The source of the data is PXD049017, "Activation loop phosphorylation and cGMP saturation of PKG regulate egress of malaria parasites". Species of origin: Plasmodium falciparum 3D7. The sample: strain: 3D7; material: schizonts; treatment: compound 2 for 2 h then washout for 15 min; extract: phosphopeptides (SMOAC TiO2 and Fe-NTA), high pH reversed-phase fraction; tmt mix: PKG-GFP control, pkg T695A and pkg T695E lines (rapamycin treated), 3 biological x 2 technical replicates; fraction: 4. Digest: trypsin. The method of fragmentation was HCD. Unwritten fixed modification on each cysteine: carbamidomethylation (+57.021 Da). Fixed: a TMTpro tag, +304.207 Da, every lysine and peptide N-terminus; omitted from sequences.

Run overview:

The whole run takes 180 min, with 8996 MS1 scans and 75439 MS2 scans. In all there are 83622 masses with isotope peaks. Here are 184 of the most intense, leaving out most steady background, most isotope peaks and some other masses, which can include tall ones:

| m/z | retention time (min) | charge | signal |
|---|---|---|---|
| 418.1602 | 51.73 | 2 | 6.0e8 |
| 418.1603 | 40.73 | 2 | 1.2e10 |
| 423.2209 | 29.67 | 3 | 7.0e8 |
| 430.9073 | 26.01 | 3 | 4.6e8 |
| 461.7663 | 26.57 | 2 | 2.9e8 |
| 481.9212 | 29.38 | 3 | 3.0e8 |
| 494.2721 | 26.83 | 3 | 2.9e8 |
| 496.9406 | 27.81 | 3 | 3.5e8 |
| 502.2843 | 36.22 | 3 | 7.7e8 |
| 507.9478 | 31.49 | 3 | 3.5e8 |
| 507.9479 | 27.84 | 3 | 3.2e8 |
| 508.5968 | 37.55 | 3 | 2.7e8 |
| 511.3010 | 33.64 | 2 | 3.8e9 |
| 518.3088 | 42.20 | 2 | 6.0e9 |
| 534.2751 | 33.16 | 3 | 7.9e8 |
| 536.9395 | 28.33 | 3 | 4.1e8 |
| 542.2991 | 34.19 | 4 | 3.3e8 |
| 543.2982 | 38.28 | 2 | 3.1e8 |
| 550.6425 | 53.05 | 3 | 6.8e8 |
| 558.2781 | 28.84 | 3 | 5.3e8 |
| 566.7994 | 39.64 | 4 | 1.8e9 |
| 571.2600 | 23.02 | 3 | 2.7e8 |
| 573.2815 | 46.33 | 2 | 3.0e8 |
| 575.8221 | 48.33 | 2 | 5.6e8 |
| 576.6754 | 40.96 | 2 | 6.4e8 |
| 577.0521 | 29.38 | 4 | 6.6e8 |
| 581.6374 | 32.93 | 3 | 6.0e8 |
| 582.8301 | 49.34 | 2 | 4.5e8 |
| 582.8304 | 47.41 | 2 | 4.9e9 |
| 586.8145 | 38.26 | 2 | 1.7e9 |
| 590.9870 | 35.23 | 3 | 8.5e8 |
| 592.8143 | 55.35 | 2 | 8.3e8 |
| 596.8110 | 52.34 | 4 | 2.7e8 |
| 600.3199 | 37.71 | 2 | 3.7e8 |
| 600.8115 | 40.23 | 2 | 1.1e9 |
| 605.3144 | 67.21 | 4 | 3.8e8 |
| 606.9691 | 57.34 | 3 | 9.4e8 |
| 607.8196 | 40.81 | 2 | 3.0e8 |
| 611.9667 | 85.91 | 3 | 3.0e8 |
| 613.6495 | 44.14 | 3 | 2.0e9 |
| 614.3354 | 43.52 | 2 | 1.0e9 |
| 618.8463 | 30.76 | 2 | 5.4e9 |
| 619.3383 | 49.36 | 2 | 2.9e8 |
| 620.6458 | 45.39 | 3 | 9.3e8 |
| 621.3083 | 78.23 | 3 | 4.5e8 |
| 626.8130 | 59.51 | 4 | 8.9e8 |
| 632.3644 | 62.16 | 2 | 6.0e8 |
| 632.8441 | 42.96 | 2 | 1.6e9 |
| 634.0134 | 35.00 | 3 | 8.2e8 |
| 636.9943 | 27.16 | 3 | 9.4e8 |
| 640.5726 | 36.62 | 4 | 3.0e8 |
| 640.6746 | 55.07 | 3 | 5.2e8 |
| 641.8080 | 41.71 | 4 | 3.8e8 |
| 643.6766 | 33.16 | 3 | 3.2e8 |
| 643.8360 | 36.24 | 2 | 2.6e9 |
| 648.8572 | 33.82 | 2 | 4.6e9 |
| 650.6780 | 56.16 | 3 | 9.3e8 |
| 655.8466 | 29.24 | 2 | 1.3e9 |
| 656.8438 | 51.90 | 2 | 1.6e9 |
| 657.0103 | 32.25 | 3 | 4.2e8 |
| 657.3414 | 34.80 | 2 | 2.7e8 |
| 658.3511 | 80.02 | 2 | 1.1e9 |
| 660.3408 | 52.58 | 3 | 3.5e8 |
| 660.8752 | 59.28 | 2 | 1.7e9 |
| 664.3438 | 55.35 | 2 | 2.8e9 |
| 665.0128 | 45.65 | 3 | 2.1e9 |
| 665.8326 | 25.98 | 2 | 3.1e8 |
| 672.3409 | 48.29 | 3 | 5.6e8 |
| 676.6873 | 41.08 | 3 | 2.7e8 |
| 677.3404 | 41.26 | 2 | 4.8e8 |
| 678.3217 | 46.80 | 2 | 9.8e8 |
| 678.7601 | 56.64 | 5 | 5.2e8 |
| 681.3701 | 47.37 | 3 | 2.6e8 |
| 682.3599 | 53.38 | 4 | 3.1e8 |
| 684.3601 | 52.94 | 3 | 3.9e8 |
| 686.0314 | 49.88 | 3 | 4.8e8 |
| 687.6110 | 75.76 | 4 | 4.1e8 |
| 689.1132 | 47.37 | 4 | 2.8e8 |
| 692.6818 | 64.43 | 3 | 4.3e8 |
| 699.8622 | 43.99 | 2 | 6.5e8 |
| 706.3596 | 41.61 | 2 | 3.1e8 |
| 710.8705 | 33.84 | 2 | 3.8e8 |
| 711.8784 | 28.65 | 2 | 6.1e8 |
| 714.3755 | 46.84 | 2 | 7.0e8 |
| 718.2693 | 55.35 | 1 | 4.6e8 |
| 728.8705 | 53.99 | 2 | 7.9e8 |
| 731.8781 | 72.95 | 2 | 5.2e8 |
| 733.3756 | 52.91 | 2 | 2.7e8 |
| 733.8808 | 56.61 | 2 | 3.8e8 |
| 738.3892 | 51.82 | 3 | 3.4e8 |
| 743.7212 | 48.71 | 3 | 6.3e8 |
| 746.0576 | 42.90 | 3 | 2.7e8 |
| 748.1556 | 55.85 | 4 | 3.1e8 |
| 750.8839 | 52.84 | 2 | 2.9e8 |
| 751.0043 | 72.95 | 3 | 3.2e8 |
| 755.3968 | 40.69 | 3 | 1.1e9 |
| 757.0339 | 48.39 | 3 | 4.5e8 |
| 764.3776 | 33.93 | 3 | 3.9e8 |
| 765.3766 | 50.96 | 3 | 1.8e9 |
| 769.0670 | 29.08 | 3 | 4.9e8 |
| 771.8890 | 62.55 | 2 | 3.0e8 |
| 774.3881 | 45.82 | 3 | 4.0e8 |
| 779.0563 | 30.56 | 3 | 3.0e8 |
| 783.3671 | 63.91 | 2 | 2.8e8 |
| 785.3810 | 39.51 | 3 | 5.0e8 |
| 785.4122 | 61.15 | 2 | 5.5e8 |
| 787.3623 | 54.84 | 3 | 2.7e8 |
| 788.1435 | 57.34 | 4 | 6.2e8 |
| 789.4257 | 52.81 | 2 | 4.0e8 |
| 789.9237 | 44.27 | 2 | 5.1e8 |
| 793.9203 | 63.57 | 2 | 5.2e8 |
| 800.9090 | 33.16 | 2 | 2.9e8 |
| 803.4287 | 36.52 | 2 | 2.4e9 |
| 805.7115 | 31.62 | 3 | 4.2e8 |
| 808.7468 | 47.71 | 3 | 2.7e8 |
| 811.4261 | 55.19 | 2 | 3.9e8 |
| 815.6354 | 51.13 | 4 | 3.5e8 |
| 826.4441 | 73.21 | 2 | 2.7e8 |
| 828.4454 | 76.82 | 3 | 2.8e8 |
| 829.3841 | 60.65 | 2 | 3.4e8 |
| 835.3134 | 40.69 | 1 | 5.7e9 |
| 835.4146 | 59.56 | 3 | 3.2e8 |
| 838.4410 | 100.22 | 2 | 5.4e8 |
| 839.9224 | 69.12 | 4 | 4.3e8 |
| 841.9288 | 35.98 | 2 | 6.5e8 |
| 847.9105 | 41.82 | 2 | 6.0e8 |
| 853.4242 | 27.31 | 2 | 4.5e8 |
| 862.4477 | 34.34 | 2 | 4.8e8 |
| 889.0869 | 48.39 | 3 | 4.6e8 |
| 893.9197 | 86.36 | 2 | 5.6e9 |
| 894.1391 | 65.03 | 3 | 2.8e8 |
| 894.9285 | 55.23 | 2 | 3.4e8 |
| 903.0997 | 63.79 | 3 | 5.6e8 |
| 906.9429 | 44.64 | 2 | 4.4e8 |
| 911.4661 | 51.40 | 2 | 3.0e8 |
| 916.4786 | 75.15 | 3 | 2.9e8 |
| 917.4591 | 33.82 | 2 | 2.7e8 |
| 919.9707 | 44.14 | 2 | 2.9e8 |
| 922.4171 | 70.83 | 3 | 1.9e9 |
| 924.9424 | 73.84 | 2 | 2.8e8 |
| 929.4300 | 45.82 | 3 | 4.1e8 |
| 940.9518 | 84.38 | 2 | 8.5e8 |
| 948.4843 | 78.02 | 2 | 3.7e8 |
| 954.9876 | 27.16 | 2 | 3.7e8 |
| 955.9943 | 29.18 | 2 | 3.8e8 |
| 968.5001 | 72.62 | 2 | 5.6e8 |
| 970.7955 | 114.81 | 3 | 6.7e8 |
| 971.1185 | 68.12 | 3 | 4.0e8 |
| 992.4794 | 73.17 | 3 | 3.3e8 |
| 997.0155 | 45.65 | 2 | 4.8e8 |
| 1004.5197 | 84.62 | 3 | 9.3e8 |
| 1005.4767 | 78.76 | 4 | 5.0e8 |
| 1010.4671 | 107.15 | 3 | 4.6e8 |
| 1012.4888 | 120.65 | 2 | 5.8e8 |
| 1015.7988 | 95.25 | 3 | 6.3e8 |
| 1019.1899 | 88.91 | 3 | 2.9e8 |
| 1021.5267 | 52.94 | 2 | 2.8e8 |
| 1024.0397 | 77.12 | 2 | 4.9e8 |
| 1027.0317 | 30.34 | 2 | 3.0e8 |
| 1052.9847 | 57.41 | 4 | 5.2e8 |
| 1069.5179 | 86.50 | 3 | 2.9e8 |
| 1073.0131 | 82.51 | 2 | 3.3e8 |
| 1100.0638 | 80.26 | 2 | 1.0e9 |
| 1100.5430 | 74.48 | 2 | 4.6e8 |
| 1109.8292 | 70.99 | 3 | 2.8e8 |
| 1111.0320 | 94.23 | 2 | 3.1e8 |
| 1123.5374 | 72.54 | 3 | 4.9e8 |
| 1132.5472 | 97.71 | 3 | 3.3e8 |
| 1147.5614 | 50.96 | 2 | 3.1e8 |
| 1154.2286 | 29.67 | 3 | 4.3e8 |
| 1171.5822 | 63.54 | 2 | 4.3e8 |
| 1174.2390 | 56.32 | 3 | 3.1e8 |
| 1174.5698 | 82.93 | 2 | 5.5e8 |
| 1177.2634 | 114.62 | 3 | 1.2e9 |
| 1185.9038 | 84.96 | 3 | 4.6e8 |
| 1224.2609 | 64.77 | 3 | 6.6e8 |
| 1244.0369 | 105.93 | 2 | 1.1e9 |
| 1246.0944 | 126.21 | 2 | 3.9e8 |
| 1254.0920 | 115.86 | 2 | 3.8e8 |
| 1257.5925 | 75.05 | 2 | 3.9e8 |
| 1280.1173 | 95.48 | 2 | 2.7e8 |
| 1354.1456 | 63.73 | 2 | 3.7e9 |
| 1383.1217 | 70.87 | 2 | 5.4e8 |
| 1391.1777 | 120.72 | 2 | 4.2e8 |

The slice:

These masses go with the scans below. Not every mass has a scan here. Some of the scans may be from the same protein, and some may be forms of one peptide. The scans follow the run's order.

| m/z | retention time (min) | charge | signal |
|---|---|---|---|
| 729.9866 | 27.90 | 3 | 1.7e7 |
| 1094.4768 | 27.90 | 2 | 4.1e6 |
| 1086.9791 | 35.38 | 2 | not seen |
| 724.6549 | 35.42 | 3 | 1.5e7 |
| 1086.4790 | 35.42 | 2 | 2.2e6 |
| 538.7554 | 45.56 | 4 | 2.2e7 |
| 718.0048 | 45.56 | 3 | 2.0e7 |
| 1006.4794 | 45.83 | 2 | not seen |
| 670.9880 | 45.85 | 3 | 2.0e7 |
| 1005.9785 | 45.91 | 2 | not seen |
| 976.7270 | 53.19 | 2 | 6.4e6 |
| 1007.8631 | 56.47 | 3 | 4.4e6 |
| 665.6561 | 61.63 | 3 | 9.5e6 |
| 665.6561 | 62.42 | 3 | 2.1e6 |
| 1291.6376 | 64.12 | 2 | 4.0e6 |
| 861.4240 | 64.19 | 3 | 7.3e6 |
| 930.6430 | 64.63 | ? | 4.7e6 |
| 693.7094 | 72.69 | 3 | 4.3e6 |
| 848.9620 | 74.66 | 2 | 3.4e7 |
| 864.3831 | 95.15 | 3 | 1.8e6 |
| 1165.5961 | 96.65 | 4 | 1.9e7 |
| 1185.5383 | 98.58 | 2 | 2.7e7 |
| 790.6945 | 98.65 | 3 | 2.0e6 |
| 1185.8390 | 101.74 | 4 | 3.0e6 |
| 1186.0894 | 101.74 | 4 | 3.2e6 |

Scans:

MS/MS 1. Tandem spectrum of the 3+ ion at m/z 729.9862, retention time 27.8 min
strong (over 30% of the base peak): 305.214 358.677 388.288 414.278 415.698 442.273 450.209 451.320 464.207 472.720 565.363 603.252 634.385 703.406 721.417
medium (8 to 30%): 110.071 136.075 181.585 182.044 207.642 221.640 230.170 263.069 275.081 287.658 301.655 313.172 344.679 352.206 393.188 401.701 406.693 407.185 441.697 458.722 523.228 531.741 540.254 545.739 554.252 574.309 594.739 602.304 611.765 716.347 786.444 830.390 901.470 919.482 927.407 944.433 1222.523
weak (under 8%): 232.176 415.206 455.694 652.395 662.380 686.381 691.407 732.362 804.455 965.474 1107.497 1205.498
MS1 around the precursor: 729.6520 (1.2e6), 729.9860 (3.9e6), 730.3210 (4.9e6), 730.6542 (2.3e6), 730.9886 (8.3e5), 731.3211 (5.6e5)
Fragment assignments:
451.320: y1
565.363: y2
732.362: y3
442.273: b1
221.640: b1++
602.304: b2
301.655: b2++
716.347: b3
358.677: b3++
830.390: b4
415.698: b4++
944.433: b5
472.720: b5++
1107.497: b6
554.252: b6++
1222.523: b7
611.765: b7++
634.385: y3-H3PO4
721.417: y4-H3PO4
406.693: b4-H2O++
407.185: b4-NH3++
927.407: b5-NH3
464.207: b5-NH3++
545.739: b6-NH3++
1205.498: b7-NH3
603.252: b7-NH3++
414.278: a1
574.309: a2
263.069: int. DM[Oxidation]
275.081: int. CN
110.071: immonium H
136.075: immonium Y
305.214: cleaved tag
Sequences that fit:
1. HCNNNYDM[Oxidation]SS[Phospho]NK, probability 85%
2. HCNNNYDM[Oxidation]S[Phospho]SNK, probability 10%
Too few site-determining ions to place the modification firmly.

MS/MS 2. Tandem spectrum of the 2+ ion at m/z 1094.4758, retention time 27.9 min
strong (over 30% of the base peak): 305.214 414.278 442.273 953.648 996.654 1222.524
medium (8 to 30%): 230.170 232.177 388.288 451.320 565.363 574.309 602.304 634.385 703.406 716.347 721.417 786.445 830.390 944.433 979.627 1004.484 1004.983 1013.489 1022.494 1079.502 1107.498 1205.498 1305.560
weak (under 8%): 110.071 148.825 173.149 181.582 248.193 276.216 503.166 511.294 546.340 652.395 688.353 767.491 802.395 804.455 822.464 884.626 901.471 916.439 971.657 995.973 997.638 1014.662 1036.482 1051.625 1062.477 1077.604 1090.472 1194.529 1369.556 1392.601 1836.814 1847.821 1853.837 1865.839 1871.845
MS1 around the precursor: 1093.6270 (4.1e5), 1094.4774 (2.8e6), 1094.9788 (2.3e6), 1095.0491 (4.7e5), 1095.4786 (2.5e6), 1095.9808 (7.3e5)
Same neutral mass as scan 1, in a different charge state and at about the same time. A modification may sit on another residue here, which would move the fragments between the two sites. The peaks in common include scan 1's b2, b3, b4, b5, b6, b7, y1 and y2.
Fragment assignments:
451.320: y1
565.363: y2
652.395: y3
442.273: b1
602.304: b2
716.347: b3
830.390: b4
944.433: b5
1107.498: b6
1222.524: b7
1369.556: b8
634.385: y3-H2O
721.417: y4-H3PO4
1090.472: b6-NH3
1205.498: b7-NH3
1305.560: b8-CH4SO
414.278: a1
574.309: a2
688.353: a3
802.395: a4
916.439: a5
1079.502: a6
1194.529: a7
1062.477: parent-CH4SO++
503.166: int. CNNN
110.071: immonium H
305.214: cleaved tag
Sequences that fit:
1. HCNNNYDM[Oxidation]S[Phospho]SNK, probability 65%
2. HCNNNYDM[Oxidation]SS[Phospho]NK, probability 30%
Too few site-determining ions to place the modification firmly.

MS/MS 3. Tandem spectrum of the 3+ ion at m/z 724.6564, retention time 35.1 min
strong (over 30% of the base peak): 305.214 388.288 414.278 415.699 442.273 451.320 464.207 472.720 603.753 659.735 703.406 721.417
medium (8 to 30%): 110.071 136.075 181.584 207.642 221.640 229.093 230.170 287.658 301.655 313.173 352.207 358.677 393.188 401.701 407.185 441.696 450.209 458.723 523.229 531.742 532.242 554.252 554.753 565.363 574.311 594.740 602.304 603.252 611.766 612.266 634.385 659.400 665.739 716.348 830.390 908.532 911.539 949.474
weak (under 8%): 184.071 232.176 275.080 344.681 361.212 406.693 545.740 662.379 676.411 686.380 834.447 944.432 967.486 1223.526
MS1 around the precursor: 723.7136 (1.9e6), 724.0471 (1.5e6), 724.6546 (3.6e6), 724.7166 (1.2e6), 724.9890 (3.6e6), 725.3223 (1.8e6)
Relative to scan 1, the neutral mass is about 15.99 Da lighter. Shared peaks include scan 1's b4, b4++, b5, b5++, b6++, b7++, y1 and y2.
Fragment assignments:
451.320: y1
565.363: y2
442.273: b1
221.640: b1++
602.304: b2
301.655: b2++
716.348: b3
358.677: b3++
830.390: b4
415.699: b4++
944.432: b5
472.720: b5++
554.252: b6++
611.766: b7++
634.385: y3-H3PO4
721.417: y4-H3PO4
361.212: y4-H3PO4++
967.486: y6-H3PO4
406.693: b4-H2O++
407.185: b4-NH3++
464.207: b5-NH3++
545.740: b6-NH3++
603.252: b7-NH3++
414.278: a1
574.311: a2
229.093: int. NN
275.080: int. CN
110.071: immonium H
136.075: immonium Y
305.214: cleaved tag
554.753: b6++ isotope
612.266: b7++ isotope
Sequences that fit:
1. HCNNNYDMSS[Phospho]NK, probability 90%
2. HCNNNYDMS[Phospho]SNK, probability 10%
Too few site-determining ions to place the modification firmly.

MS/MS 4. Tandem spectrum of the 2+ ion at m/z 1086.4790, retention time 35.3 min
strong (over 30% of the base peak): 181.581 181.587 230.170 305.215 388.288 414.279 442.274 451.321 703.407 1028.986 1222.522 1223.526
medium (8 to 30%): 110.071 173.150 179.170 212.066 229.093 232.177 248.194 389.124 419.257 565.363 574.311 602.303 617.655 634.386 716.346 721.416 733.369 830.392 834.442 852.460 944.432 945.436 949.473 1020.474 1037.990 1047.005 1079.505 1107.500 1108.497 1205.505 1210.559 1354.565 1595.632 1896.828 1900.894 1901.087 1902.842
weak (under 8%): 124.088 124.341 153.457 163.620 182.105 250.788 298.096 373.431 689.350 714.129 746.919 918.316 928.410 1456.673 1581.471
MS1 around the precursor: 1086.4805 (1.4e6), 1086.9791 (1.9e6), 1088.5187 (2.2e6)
The same neutral mass as scan 3, in a different charge state and at about the same time. Shared peaks include that scan's b1, b2, b3, b4, b5, y1 and y2.
Fragment assignments:
451.321: y1
565.363: y2
442.274: b1
602.303: b2
716.346: b3
830.392: b4
944.432: b5
1107.500: b6
1222.522: b7
634.386: y3-H3PO4
721.416: y4-H3PO4
852.460: y5-H3PO4
1205.505: b7-NH3
414.279: a1
574.311: a2
1079.505: a6
389.124: int. CNN
110.071: immonium H
305.215: cleaved tag
945.436: b5 isotope
1108.497: b6 isotope
Sequences that fit:
1. HCNNNYDMSS[Phospho]NK, probability 90%
2. HCNNNYDMS[Phospho]SNK, probability 10%
Too few site-determining ions to place the modification firmly.

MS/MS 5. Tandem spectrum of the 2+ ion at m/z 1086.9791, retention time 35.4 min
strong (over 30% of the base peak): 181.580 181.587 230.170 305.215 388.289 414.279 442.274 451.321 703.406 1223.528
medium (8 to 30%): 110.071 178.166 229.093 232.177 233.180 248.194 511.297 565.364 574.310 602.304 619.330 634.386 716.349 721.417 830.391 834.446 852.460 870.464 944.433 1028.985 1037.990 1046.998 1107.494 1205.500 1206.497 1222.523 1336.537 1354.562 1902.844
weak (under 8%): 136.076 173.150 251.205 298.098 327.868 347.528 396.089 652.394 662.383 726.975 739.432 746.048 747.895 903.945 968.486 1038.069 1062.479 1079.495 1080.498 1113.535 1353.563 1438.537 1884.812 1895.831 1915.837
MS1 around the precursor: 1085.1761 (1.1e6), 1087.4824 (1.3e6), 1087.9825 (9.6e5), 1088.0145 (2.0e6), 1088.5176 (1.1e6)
Fragment assignments:
451.321: y1
565.364: y2
652.394: y3
442.274: b1
602.304: b2
716.349: b3
830.391: b4
944.433: b5
1107.494: b6
1222.523: b7
1353.563: b8
634.386: y3-H2O
721.417: y4-H3PO4
852.460: y5-H3PO4
1205.500: b7-NH3
1336.537: b8-NH3
414.279: a1
574.310: a2
1079.495: a6
110.071: immonium H
136.076: immonium Y
305.215: cleaved tag
1080.498: a6 isotope
1206.497: b7-NH3 isotope
1223.528: b7 isotope
1354.562: b8 isotope
Sequences that fit:
1. HCNNNYDMS[Phospho]SNK with an M+1 precursor, probability 70%
2. HCNNNYDMSS[Phospho]NK with an M+1 precursor, probability 25%
Too few site-determining ions to place the modification firmly.

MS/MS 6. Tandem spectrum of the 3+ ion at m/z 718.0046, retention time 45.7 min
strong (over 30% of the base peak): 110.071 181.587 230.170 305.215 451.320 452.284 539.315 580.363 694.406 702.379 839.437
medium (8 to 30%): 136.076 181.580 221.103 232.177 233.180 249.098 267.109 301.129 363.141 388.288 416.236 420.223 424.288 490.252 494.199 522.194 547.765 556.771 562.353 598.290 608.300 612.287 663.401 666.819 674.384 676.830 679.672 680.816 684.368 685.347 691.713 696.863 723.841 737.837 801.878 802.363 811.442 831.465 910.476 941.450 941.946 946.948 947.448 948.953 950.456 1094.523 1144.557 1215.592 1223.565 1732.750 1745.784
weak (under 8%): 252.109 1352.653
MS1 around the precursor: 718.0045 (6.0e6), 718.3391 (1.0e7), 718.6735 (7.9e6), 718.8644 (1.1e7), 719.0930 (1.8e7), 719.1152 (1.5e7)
Fragment assignments:
451.320: y1
580.363: y2
694.406: y3
831.465: y4
416.236: y4++
452.284: b1
539.315: b2
702.379: b3
839.437: b4
420.223: b4++
910.476: b5
562.353: y2-H2O
1144.557: y7-H3PO4
1215.592: y8-H3PO4
608.300: y8-H3PO4++
1352.653: y9-H3PO4
676.830: y9-H3PO4++
801.878: y11-H3PO4++
684.368: b3-H2O
490.252: b6-H3PO4++
1094.523: b7-H3PO4
547.765: b7-H3PO4++
1223.565: b8-H3PO4
612.287: b8-H3PO4++
680.816: b9-H3PO4++
737.837: b10-H3PO4++
802.363: b11-H3PO4++
424.288: a1
674.384: a3
811.442: a4
685.347: parent-H3PO4+++
249.098: int. EH-H2O
252.109: int. HN
267.109: int. EH
301.129: int. YH
110.071: immonium H
136.076: immonium Y
305.215: cleaved tag
Sequences that fit:
1. FSYHAS[Phospho]DEHNEK, probability 99%

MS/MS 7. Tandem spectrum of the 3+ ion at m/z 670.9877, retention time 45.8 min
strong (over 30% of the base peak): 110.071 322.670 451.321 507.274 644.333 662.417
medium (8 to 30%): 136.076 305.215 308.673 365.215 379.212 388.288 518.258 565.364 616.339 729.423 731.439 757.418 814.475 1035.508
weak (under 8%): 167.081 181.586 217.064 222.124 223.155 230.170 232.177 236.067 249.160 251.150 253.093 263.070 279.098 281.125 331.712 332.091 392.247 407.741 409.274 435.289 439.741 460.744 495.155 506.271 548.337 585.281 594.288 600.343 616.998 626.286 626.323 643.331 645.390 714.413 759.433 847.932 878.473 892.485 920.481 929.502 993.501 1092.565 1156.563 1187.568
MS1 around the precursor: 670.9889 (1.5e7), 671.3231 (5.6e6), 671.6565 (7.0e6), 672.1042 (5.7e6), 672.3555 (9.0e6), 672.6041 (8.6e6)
Fragment assignments:
451.321: y1
565.364: y2
662.417: y3
331.712: y3++
392.247: b1
507.274: b2
644.333: b3
322.670: b3++
757.418: b4
379.212: b4++
920.481: b5
460.744: b5++
1035.508: b6
518.258: b6++
548.337: y2-NH3
645.390: y3-NH3
731.439: y4-H3PO4
878.473: y5-H3PO4
439.741: y5-H3PO4++
993.501: y6-H3PO4
1156.563: y7-H3PO4
626.323: b3-H2O
626.286: b8-H3PO4++
616.339: a3
729.423: a4
892.485: a5
223.155: int. HI-CO
251.150: int. HI
253.093: int. DH
263.070: int. DM[Oxidation]
279.098: int. YD
110.071: immonium H
136.076: immonium Y
305.215: cleaved tag
Sequences that fit:
1. SDHIYDM[Oxidation]S[Phospho]PNK, probability 99%

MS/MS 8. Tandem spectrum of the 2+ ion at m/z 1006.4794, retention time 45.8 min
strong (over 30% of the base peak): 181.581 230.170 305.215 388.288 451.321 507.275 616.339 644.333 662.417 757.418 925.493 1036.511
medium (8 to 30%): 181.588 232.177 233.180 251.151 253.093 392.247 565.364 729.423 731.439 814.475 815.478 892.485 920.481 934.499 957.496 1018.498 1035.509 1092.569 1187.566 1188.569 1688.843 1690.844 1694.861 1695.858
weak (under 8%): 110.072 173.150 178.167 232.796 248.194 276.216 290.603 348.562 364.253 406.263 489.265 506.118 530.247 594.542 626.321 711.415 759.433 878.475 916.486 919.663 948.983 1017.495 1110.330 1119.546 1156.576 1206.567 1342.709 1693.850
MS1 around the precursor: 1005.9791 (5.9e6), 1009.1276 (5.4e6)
Fragment assignments:
451.321: y1
565.364: y2
662.417: y3
392.247: b1
507.275: b2
644.333: b3
757.418: b4
920.481: b5
1035.509: b6
731.439: y4-H3PO4
878.475: y5-H3PO4
1156.576: y7-H3PO4
489.265: b2-H2O
626.321: b3-H2O
1017.495: b6-H2O
364.253: a1
616.339: a3
729.423: a4
892.485: a5
251.151: int. HI
253.093: int. DH
110.072: immonium H
305.215: cleaved tag
1018.498: b6-H2O isotope
1036.511: b6 isotope
Sequences that fit:
1. SDHIYDM[Oxidation]S[Phospho]PNK with an M+1 precursor, probability 99%

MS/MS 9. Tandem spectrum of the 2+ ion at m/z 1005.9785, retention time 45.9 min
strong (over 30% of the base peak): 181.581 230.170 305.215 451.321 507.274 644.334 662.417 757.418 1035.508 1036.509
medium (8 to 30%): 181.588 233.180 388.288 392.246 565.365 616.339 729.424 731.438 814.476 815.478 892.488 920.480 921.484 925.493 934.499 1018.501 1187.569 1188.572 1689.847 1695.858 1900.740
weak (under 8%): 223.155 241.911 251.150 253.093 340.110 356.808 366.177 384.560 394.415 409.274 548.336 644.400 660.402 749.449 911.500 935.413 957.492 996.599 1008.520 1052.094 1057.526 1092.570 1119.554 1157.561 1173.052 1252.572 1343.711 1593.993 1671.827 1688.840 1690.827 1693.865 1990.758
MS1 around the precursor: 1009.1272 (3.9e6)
Same neutral mass as scan 7, in a different charge state and at about the same time. The peaks in common include scan 7's b2, b3, b4, b5, b6, y1, y2 and y3.
Fragment assignments:
451.321: y1
565.365: y2
662.417: y3
392.246: b1
507.274: b2
644.334: b3
757.418: b4
920.480: b5
1035.508: b6
548.336: y2-NH3
731.438: y4-H3PO4
616.339: a3
729.424: a4
892.488: a5
223.155: int. HI-CO
251.150: int. HI
253.093: int. DH
366.177: int. DHI
305.215: cleaved tag
1036.509: b6 isotope
Sequences that fit:
1. SDHIYDM[Oxidation]S[Phospho]PNK, probability 99%

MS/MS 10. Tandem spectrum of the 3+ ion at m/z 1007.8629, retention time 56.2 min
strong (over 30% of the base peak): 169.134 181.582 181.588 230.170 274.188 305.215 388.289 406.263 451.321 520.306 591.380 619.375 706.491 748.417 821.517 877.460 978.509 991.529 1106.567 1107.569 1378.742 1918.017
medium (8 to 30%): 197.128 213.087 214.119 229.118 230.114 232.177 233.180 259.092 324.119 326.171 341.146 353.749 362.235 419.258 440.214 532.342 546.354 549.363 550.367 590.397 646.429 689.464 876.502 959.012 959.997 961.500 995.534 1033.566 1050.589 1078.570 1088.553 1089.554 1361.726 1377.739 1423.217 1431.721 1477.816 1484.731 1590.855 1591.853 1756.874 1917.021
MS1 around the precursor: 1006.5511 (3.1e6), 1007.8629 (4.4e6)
Fragment assignments:
451.321: y1
706.491: y3
353.749: y3++
821.517: y4
1050.589: y6
1377.739: y9
1590.855: y11
406.263: b1
520.306: b2
619.375: b3
748.417: b4
877.460: b5
978.509: b6
1106.567: b7
1431.721: b10
590.397: y2-NH3
689.464: y3-NH3
1033.566: y6-NH3
1088.553: b7-H2O
591.380: a3
1078.570: a7
169.134: int. PV-CO
197.128: int. PV
214.119: int. NV
229.118: int. VE
230.114: int. TQ
259.092: int. EE
326.171: int. PVE
440.214: int. PVEN
305.215: cleaved tag
1107.569: b7 isotope
1378.742: y9 isotope
1591.853: y11 isotope
Sequences that fit:
1. TNVEETQPVENVNNVNDDVRK, probability 99%

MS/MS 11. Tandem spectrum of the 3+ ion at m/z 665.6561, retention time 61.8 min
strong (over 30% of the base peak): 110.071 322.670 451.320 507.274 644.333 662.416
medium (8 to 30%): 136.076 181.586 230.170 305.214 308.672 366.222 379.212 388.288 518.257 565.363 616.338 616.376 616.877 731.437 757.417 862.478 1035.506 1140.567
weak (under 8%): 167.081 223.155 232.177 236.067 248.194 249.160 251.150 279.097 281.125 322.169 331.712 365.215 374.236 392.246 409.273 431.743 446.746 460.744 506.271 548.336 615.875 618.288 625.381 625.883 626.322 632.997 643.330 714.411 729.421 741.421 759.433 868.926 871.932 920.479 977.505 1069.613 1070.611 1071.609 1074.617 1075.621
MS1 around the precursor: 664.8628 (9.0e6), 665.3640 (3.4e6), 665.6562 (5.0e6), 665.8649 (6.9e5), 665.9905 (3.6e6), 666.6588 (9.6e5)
Against scan 7, the neutral mass is about 15.99 Da lighter. The peaks in common include scan 7's b5, b5++, b6, b6++, y1, y2, y3 and y3++.
Fragment assignments:
451.320: y1
565.363: y2
662.416: y3
331.712: y3++
392.246: b1
507.274: b2
644.333: b3
322.670: b3++
757.417: b4
379.212: b4++
920.479: b5
460.744: b5++
1035.506: b6
518.257: b6++
548.336: y2-NH3
731.437: y4-H3PO4
366.222: y4-H3PO4++
862.478: y5-H3PO4
431.743: y5-H3PO4++
977.505: y6-H3PO4
1140.567: y7-H3PO4
626.322: b3-H2O
618.288: b8-H3PO4++
616.338: a3
729.421: a4
632.997: parent-H3PO4+++
223.155: int. HI-CO
251.150: int. HI
279.097: int. YD
110.071: immonium H
136.076: immonium Y
305.214: cleaved tag
Sequences that fit:
1. SDHIYDMS[Phospho]PNK, probability 99%

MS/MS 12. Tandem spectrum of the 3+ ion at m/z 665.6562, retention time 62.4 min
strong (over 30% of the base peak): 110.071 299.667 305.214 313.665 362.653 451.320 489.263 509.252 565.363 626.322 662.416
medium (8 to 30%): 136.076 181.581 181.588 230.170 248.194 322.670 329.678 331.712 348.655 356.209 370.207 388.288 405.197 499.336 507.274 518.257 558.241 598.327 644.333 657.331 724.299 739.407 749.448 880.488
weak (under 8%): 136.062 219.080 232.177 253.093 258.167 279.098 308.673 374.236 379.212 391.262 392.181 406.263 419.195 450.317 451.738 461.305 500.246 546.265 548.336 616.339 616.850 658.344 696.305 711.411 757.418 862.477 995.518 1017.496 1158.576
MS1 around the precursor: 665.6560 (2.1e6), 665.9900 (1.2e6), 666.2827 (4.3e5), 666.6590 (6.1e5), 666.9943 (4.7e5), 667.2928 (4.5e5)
The same precursor as scan 11. A modification may sit on another residue here, which would move the fragments between the two sites. The peaks in common include scan 11's y1, y2, y3 and y3++.
Fragment assignments:
451.320: y1
565.363: y2
662.416: y3
331.712: y3++
749.448: y4
880.488: y5
995.518: y6
1158.576: y7
724.299: b3
362.653: b3++
419.195: b4++
558.241: b6++
548.336: y2-NH3
862.477: y5-H2O
489.263: b2-H3PO4
626.322: b3-H3PO4
313.665: b3-H3PO4++
739.407: b4-H3PO4
370.207: b4-H3PO4++
451.738: b5-H3PO4++
1017.496: b6-H3PO4
509.252: b6-H3PO4++
696.305: a3
219.080: int. MS
253.093: int. DH
279.098: int. YD
392.181: int. IYD
110.071: immonium H
136.076: immonium Y
305.214: cleaved tag
Sequences that fit:
1. S[Phospho]DHIYDMSPNK, probability 99%

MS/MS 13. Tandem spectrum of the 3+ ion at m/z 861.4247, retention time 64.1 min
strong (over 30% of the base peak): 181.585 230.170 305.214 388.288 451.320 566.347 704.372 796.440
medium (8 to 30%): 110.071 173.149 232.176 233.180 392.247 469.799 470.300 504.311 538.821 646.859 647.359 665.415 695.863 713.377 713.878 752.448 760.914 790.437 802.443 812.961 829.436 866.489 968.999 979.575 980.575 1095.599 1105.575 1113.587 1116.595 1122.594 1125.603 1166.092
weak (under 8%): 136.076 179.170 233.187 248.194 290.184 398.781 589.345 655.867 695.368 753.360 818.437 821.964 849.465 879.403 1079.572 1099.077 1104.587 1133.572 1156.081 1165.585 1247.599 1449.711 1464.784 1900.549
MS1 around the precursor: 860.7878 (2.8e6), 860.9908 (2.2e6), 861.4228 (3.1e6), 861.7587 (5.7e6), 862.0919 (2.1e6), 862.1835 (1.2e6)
Fragment assignments:
451.320: y1
566.347: y2
665.415: y3
752.448: y4
866.489: y5
979.575: y6
392.247: b1
469.799: b3++
849.465: y5-NH3
504.311: b4-H3PO4++
753.360: b8-H3PO4++
305.214: cleaved tag
470.300: b3++ isotope
980.575: y6 isotope
Sequences that fit:
1. SKNS[Phospho]S[Phospho]TDDINSVDK, probability 65%
2. SKNS[Phospho]ST[Phospho]DDINSVDK, probability 35%
Too few site-determining ions to place the modification firmly.

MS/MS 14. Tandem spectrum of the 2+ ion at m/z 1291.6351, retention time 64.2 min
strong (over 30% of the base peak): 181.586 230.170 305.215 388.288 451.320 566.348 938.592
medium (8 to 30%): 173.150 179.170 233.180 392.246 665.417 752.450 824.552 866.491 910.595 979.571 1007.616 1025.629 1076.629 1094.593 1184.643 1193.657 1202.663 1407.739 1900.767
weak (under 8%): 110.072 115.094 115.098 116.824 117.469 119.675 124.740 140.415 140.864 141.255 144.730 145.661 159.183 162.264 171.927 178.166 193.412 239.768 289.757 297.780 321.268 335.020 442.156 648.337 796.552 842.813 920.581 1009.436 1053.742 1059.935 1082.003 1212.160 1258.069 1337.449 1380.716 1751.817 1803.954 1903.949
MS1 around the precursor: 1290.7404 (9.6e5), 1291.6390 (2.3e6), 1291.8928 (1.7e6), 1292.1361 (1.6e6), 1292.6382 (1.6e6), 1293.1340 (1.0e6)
Fragment assignments:
451.320: y1
566.348: y2
665.417: y3
752.450: y4
866.491: y5
979.571: y6
1094.593: y7
392.246: b1
824.552: b2
938.592: b3
1025.629: b4
920.581: b3-H2O
1007.616: b4-H2O
796.552: a2
910.595: a3
305.215: cleaved tag
Sequences that fit:
1. SKNSS[Phospho]T[Phospho]DDINSVDK, probability 75%
2. SKNS[Phospho]S[Phospho]TDDINSVDK, probability 15%
3. SKNS[Phospho]ST[Phospho]DDINSVDK, probability 5%
Too few site-determining ions to place the modification firmly.

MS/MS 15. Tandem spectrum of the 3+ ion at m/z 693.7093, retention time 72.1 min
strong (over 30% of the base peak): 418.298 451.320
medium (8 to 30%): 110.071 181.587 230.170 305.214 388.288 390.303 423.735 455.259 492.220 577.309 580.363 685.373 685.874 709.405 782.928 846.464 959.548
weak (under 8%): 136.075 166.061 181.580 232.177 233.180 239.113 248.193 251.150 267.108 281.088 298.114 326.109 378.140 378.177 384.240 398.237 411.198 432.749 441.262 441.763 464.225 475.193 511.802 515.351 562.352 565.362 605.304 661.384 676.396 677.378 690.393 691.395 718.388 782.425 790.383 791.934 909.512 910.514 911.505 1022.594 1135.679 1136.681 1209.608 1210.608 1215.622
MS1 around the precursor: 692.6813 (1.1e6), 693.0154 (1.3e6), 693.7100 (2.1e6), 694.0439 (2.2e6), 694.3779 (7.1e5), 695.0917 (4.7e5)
Fragment assignments:
451.320: y1
580.363: y2
709.405: y3
846.464: y4
423.735: y4++
959.548: y5
418.298: b1
515.351: b2
562.352: y2-H2O
691.395: y3-H2O
685.373: y9-H3PO4++
782.425: y11-H3PO4++
909.512: b6-H3PO4
1022.594: b7-H3PO4
1135.679: b8-H3PO4
390.303: a1
239.113: int. HE-CO
251.150: int. IH
267.108: int. HE
455.259: int. NNII
110.071: immonium H
305.214: cleaved tag
685.874: y9-H3PO4++ isotope
910.514: b6-H3PO4 isotope
Sequences that fit:
1. LPPS[Phospho]NNIIHEEK, probability 99%

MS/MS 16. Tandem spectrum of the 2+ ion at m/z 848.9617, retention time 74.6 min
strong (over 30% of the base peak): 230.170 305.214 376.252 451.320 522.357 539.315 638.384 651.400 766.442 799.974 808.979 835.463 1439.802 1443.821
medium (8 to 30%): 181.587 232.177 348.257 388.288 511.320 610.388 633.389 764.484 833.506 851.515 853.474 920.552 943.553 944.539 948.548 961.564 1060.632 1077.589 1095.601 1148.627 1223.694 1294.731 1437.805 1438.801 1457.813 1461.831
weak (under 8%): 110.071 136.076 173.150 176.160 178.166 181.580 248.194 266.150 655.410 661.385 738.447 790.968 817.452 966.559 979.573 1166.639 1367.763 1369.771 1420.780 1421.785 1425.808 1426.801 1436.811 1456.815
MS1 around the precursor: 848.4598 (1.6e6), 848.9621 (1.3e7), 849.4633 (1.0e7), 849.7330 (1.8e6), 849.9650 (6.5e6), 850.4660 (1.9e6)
Fragment assignments:
451.320: y1
522.357: y2
651.400: y3
764.484: y4
376.252: b1
539.315: b2
638.384: b3
766.442: b4
633.389: y3-H2O
833.506: y5-H3PO4
961.564: y6-H3PO4
1060.632: y7-H3PO4
1223.694: y8-H3PO4
835.463: b5-H3PO4
948.548: b6-H3PO4
1077.589: b7-H3PO4
1148.627: b8-H3PO4
348.257: a1
511.320: a2
610.388: a3
738.447: a4
799.974: parent-H3PO4++
136.076: immonium Y
305.214: cleaved tag
Sequences that fit:
1. AYVQS[Phospho]IEAK, probability 99%

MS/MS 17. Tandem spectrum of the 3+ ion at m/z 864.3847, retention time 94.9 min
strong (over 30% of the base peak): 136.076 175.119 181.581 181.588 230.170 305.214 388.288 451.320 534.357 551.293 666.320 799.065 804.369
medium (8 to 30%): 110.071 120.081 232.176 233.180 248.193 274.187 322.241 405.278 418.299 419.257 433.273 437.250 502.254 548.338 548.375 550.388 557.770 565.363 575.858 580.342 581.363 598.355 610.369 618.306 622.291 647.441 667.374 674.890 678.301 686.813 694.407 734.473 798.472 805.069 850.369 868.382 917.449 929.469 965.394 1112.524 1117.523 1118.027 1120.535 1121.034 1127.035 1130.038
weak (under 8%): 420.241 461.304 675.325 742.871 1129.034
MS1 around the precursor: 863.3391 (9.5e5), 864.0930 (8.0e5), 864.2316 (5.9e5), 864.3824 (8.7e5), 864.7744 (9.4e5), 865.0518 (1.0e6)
Fragment assignments:
175.119: y1
274.187: y2
437.250: y3
551.293: y4
666.320: y5
433.273: b1
580.342: b2
667.374: b3
929.469: b5
850.369: y7-H3PO4
965.394: y8-H3PO4
405.278: a1
120.081: immonium F
136.076: immonium Y
305.214: cleaved tag
Sequences that fit:
1. QFSFDS[Phospho]KDS[Phospho]DDNYVR, probability 95%

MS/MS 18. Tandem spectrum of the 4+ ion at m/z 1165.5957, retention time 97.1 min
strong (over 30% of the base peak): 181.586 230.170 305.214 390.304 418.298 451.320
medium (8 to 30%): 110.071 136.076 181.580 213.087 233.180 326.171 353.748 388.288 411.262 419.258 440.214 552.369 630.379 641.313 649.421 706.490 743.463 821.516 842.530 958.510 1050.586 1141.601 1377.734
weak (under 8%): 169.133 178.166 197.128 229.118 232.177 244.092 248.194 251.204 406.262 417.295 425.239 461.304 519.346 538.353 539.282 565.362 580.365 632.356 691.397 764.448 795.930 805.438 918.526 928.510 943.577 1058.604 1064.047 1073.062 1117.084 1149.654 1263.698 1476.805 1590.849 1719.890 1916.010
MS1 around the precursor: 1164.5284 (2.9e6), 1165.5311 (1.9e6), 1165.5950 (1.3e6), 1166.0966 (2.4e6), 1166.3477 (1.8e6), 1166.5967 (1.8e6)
Against scan 10, this peptide measures about 1637.79 Da heavier. Recurring here: scan 10's y1, y3, y3++, y4, y6, y9 and y11.
Fragment assignments:
451.320: y1
706.490: y3
353.748: y3++
821.516: y4
411.262: y4++
1050.586: y6
1149.654: y7
1263.698: y8
632.356: y8++
1377.734: y9
1476.805: y10
1590.849: y11
795.930: y11++
1719.890: y12
1916.010: y14
958.510: y14++
1073.062: y16++
418.298: b1
630.379: b3
743.463: b4
842.530: b5
943.577: b6
1058.604: b7
918.526: y5-H2O
390.304: a1
169.133: int. PV-CO
197.128: int. PV
213.087: int. PD
229.118: int. DL
244.092: int. EN
326.171: int. PDL
425.239: int. PDLV
440.214: int. PVEN
539.282: int. PVENV
641.313: int. PDLVTD
805.438: int. ENEK
305.214: cleaved tag
Sequences that fit:
1. IPDLVTDENEKT[Phospho]NVEETQPVENVNNVNDDVRK, probability 80%
2. IPDLVTDENEKTNVEET[Phospho]QPVENVNNVNDDVRK, probability 15%
Too few site-determining ions to place the modification firmly.

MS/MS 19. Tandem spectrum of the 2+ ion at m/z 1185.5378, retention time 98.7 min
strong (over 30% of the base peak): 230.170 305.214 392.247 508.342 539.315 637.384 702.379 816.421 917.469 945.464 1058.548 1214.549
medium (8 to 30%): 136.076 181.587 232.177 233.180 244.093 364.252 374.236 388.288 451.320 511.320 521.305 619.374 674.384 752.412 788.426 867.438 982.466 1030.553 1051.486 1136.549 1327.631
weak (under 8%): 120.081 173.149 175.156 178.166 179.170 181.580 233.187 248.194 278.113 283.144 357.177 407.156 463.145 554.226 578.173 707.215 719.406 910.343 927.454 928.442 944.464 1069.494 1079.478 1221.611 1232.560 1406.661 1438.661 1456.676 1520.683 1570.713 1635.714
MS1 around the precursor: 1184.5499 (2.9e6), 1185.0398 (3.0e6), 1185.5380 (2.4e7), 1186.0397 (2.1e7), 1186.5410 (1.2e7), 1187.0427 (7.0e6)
Fragment assignments:
451.320: y1
508.342: y2
637.384: y3
752.412: y4
867.438: y5
982.466: y6
392.247: b1
539.315: b2
702.379: b3
816.421: b4
945.464: b5
1058.548: b6
1221.611: b7
619.374: y3-H2O
1051.486: y7-H3PO4
1214.549: y8-H3PO4
1327.631: y9-H3PO4
1456.676: y10-H3PO4
1570.713: y11-H3PO4
521.305: b2-H2O
927.454: b5-H2O
928.442: b5-NH3
1520.683: b10-H3PO4
1635.714: b11-H3PO4
364.252: a1
511.320: a2
674.384: a3
788.426: a4
917.469: a5
1030.553: a6
1136.549: parent-H3PO4++
244.093: int. NE
278.113: int. YN
357.177: int. NEI
407.156: int. YNE
554.226: int. FYNE
120.081: immonium F
136.076: immonium Y
305.214: cleaved tag
Sequences that fit:
1. SFYNEIYS[Phospho]DDDEGK, probability 99%

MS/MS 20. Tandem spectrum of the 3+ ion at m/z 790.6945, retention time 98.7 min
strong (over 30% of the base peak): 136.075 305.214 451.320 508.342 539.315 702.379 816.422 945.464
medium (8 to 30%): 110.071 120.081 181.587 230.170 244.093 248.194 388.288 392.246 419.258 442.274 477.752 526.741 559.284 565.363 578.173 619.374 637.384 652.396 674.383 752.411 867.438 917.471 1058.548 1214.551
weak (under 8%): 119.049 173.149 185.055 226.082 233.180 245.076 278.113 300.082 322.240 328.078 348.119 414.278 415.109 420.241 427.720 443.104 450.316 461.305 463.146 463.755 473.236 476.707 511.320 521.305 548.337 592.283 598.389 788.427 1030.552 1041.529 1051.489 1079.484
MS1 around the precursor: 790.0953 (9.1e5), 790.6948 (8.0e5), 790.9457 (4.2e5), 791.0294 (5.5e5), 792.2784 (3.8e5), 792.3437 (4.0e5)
Same neutral mass as scan 19, at another charge and at about the same time. Recurring here: scan 19's b4, b5, b6, y1, y2, y3, y4 and y5.
Fragment assignments:
451.320: y1
508.342: y2
637.384: y3
752.411: y4
867.438: y5
392.246: b1
539.315: b2
702.379: b3
816.422: b4
945.464: b5
1058.548: b6
619.374: y3-H2O
1051.489: y7-H3PO4
1214.551: y8-H3PO4
521.305: b2-H2O
1041.529: b6-NH3
511.320: a2
674.383: a3
788.427: a4
917.471: a5
1030.552: a6
226.082: int. NE-H2O
244.093: int. NE
245.076: int. DE
278.113: int. YN
120.081: immonium F
136.075: immonium Y
305.214: cleaved tag
Sequences that fit:
1. SFYNEIYS[Phospho]DDDEGK, probability 98%

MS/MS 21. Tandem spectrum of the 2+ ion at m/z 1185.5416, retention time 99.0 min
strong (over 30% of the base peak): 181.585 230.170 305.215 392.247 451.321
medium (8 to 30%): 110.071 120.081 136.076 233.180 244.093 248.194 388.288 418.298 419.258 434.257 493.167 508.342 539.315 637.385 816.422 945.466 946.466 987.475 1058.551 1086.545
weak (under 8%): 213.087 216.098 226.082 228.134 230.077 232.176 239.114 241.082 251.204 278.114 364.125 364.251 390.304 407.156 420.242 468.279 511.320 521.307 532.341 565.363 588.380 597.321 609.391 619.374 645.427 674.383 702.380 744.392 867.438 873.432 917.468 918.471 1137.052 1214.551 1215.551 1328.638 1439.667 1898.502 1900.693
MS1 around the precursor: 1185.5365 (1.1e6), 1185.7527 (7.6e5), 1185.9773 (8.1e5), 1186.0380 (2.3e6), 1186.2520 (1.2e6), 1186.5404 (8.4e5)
The same neutral mass as scan 20, at another charge and at about the same time. The peaks in common include scan 20's b3, b4, b5, b6, y1, y2, y3 and y5.
Fragment assignments:
451.321: y1
508.342: y2
637.385: y3
867.438: y5
392.247: b1
539.315: b2
702.380: b3
816.422: b4
945.466: b5
1058.551: b6
619.374: y3-H2O
1214.551: y8-H3PO4
521.307: b2-H2O
364.251: a1
511.320: a2
674.383: a3
917.468: a5
407.156: int. YNE
120.081: immonium F
136.076: immonium Y
305.215: cleaved tag
918.471: a5 isotope
946.466: b5 isotope
1215.551: y8-H3PO4 isotope
Sequences that fit:
1. SFYNEIYS[Phospho]DDDEGK, probability 95%

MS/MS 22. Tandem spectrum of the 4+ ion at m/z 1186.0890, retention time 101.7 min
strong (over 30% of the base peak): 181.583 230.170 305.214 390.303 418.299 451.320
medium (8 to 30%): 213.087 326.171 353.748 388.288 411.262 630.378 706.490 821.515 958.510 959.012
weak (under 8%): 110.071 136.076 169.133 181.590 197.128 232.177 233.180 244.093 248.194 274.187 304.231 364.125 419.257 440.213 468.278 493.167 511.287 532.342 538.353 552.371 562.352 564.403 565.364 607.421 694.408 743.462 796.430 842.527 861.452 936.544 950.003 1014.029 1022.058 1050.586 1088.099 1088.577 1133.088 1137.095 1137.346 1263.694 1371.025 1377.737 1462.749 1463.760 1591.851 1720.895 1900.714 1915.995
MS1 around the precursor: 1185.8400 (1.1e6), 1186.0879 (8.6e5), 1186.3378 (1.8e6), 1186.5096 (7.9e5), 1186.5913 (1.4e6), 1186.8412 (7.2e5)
Fragment assignments:
451.320: y1
607.421: y2
706.490: y3
353.748: y3++
821.515: y4
411.262: y4++
936.544: y5
1050.586: y6
1263.694: y8
1377.737: y9
958.510: y14++
418.299: b1
630.378: b3
743.462: b4
842.527: b5
950.003: y14-NH3++
1014.029: y15-NH3++
390.303: a1
169.133: int. PV-CO
197.128: int. PV
213.087: int. PD
244.093: int. EN
326.171: int. PDL
440.213: int. PVEN
562.352: int. EK
305.214: cleaved tag
959.012: y14++ isotope
Sequences that fit:
1. IPDLVT[Phospho]DENEKT[Phospho]NVEETQPVENVNNVNDDVRK with an M+2 precursor, probability 40%
2. IPDLVT[Phospho]DENEKTNVEET[Phospho]QPVENVNNVNDDVRK with an M+2 precursor, probability 25%
3. IPDLVTDENEKT[Phospho]NVEET[Phospho]QPVENVNNVNDDVRK with an M+2 precursor, probability 10%
Too few site-determining ions to place the modification firmly.

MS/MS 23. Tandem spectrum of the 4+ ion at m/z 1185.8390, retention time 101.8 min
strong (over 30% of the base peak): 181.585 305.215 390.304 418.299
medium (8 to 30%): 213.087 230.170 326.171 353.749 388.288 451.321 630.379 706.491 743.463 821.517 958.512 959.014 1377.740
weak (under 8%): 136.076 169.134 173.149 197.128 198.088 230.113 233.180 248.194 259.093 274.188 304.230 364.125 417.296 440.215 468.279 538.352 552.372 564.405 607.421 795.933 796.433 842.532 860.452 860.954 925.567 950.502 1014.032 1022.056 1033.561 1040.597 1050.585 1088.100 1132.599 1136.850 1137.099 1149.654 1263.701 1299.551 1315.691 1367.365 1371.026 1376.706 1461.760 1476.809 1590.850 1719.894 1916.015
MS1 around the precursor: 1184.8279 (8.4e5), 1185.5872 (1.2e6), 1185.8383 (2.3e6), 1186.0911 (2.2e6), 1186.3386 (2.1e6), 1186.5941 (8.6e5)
Fragment assignments:
451.321: y1
607.421: y2
706.491: y3
353.749: y3++
821.517: y4
1050.585: y6
1149.654: y7
1263.701: y8
1377.740: y9
1476.809: y10
1590.850: y11
795.933: y11++
1719.894: y12
860.452: y12++
1916.015: y14
958.512: y14++
418.299: b1
630.379: b3
743.463: b4
842.532: b5
1033.561: y6-NH3
1014.032: y15-NH3++
925.567: b6-H3PO4
1040.597: b7-H3PO4
390.304: a1
169.134: int. PV-CO
197.128: int. PV
213.087: int. PD
230.113: int. TQ
259.093: int. EE
326.171: int. PDL
440.215: int. PVEN
305.215: cleaved tag
796.433: y11++ isotope
860.954: y12++ isotope
959.014: y14++ isotope
Sequences that fit:
1. IPDLVT[Phospho]DENEKT[Phospho]NVEETQPVENVNNVNDDVRK with an M+1 precursor, probability 50%
2. IPDLVT[Phospho]DENEKTNVEET[Phospho]QPVENVNNVNDDVRK with an M+1 precursor, probability 35%
3. IPDLVTDENEKT[Phospho]NVEET[Phospho]QPVENVNNVNDDVRK with an M+1 precursor, probability 10%
Too few site-determining ions to place the modification firmly.

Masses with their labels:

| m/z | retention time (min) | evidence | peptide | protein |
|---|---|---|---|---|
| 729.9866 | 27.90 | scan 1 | HCNNNYDM[Oxidation]SS[Phospho]NK (site uncertain) | DNA endonuclease activator Ctp1 C-terminal domain-containing protein (Q8IJ92) |
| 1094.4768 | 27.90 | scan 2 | HCNNNYDM[Oxidation]S[Phospho]SNK (site uncertain) | DNA endonuclease activator Ctp1 C-terminal domain-containing protein (Q8IJ92) |
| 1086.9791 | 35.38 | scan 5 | HCNNNYDMS[Phospho]SNK with an M+1 precursor (site uncertain) | DNA endonuclease activator Ctp1 C-terminal domain-containing protein (Q8IJ92) |
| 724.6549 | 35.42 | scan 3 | HCNNNYDMSS[Phospho]NK (site uncertain) | DNA endonuclease activator Ctp1 C-terminal domain-containing protein (Q8IJ92) |
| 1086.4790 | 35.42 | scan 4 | HCNNNYDMSS[Phospho]NK (site uncertain) | DNA endonuclease activator Ctp1 C-terminal domain-containing protein (Q8IJ92) |
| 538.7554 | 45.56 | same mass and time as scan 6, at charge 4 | FSYHAS[Phospho]DEHNEK | DNA endonuclease activator Ctp1 C-terminal domain-containing protein (Q8IJ92) |
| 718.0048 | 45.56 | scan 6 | FSYHAS[Phospho]DEHNEK | DNA endonuclease activator Ctp1 C-terminal domain-containing protein (Q8IJ92) |
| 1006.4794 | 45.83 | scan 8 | SDHIYDM[Oxidation]S[Phospho]PNK with an M+1 precursor | DNA endonuclease activator Ctp1 C-terminal domain-containing protein (Q8IJ92) |
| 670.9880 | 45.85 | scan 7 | SDHIYDM[Oxidation]S[Phospho]PNK | DNA endonuclease activator Ctp1 C-terminal domain-containing protein (Q8IJ92) |
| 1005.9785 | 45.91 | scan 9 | SDHIYDM[Oxidation]S[Phospho]PNK | DNA endonuclease activator Ctp1 C-terminal domain-containing protein (Q8IJ92) |
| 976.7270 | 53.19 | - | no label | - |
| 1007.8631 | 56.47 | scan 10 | TNVEETQPVENVNNVNDDVRK | ELM2 domain-containing protein (Q8I257) |
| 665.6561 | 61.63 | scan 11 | SDHIYDMS[Phospho]PNK | DNA endonuclease activator Ctp1 C-terminal domain-containing protein (Q8IJ92) |
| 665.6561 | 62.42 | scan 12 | S[Phospho]DHIYDMSPNK | DNA endonuclease activator Ctp1 C-terminal domain-containing protein (Q8IJ92) |
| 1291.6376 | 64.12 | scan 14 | SKNSS[Phospho]T[Phospho]DDINSVDK (site uncertain) | DNA endonuclease activator Ctp1 C-terminal domain-containing protein (Q8IJ92) |
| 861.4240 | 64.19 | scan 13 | SKNS[Phospho]S[Phospho]TDDINSVDK (site uncertain) | DNA endonuclease activator Ctp1 C-terminal domain-containing protein (Q8IJ92) |
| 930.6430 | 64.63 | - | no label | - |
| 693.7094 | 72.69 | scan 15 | LPPS[Phospho]NNIIHEEK | DNA endonuclease activator Ctp1 C-terminal domain-containing protein (Q8IJ92) |
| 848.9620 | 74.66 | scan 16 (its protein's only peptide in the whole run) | AYVQS[Phospho]IEAK | 60S ribosomal protein L24, putative (Q8IEM3) (rests on one peptide) |
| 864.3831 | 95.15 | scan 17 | QFSFDS[Phospho]KDS[Phospho]DDNYVR | DNA endonuclease activator Ctp1 C-terminal domain-containing protein (Q8IJ92) |
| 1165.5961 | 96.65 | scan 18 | IPDLVTDENEKT[Phospho]NVEETQPVENVNNVNDDVRK (site uncertain) | ELM2 domain-containing protein (Q8I257) |
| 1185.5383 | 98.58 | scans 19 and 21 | SFYNEIYS[Phospho]DDDEGK | DNA endonuclease activator Ctp1 C-terminal domain-containing protein (Q8IJ92) |
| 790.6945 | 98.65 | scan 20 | SFYNEIYS[Phospho]DDDEGK | DNA endonuclease activator Ctp1 C-terminal domain-containing protein (Q8IJ92) |
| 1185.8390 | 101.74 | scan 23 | IPDLVT[Phospho]DENEKT[Phospho]NVEETQPVENVNNVNDDVRK with an M+1 precursor (site uncertain) | ELM2 domain-containing protein (Q8I257) |
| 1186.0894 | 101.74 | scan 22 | IPDLVT[Phospho]DENEKT[Phospho]NVEETQPVENVNNVNDDVRK with an M+2 precursor (only a guess) | ELM2 domain-containing protein (Q8I257), if the peptide is right |

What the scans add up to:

- Scans 1, 2, 3, 4, 5, 6, 7, 8, 9, 11, 12, 13, 14, 15, 17, 19, 20 and 21: 7 peptides of DNA endonuclease activator Ctp1 C-terminal domain-containing protein (PF3D7_1031300, Q8IJ92). These scans cover residues 406-428, 445-456, 575-586, 625-639, 711-724 and 750-763 of its 919 residues.
- Scans 10, 18 and 23: 2 peptides of ELM2 domain-containing protein (PF3D7_0108500, Q8I257). These scans cover residues 24-55 of its 179 residues. Scan 22 may belong here too.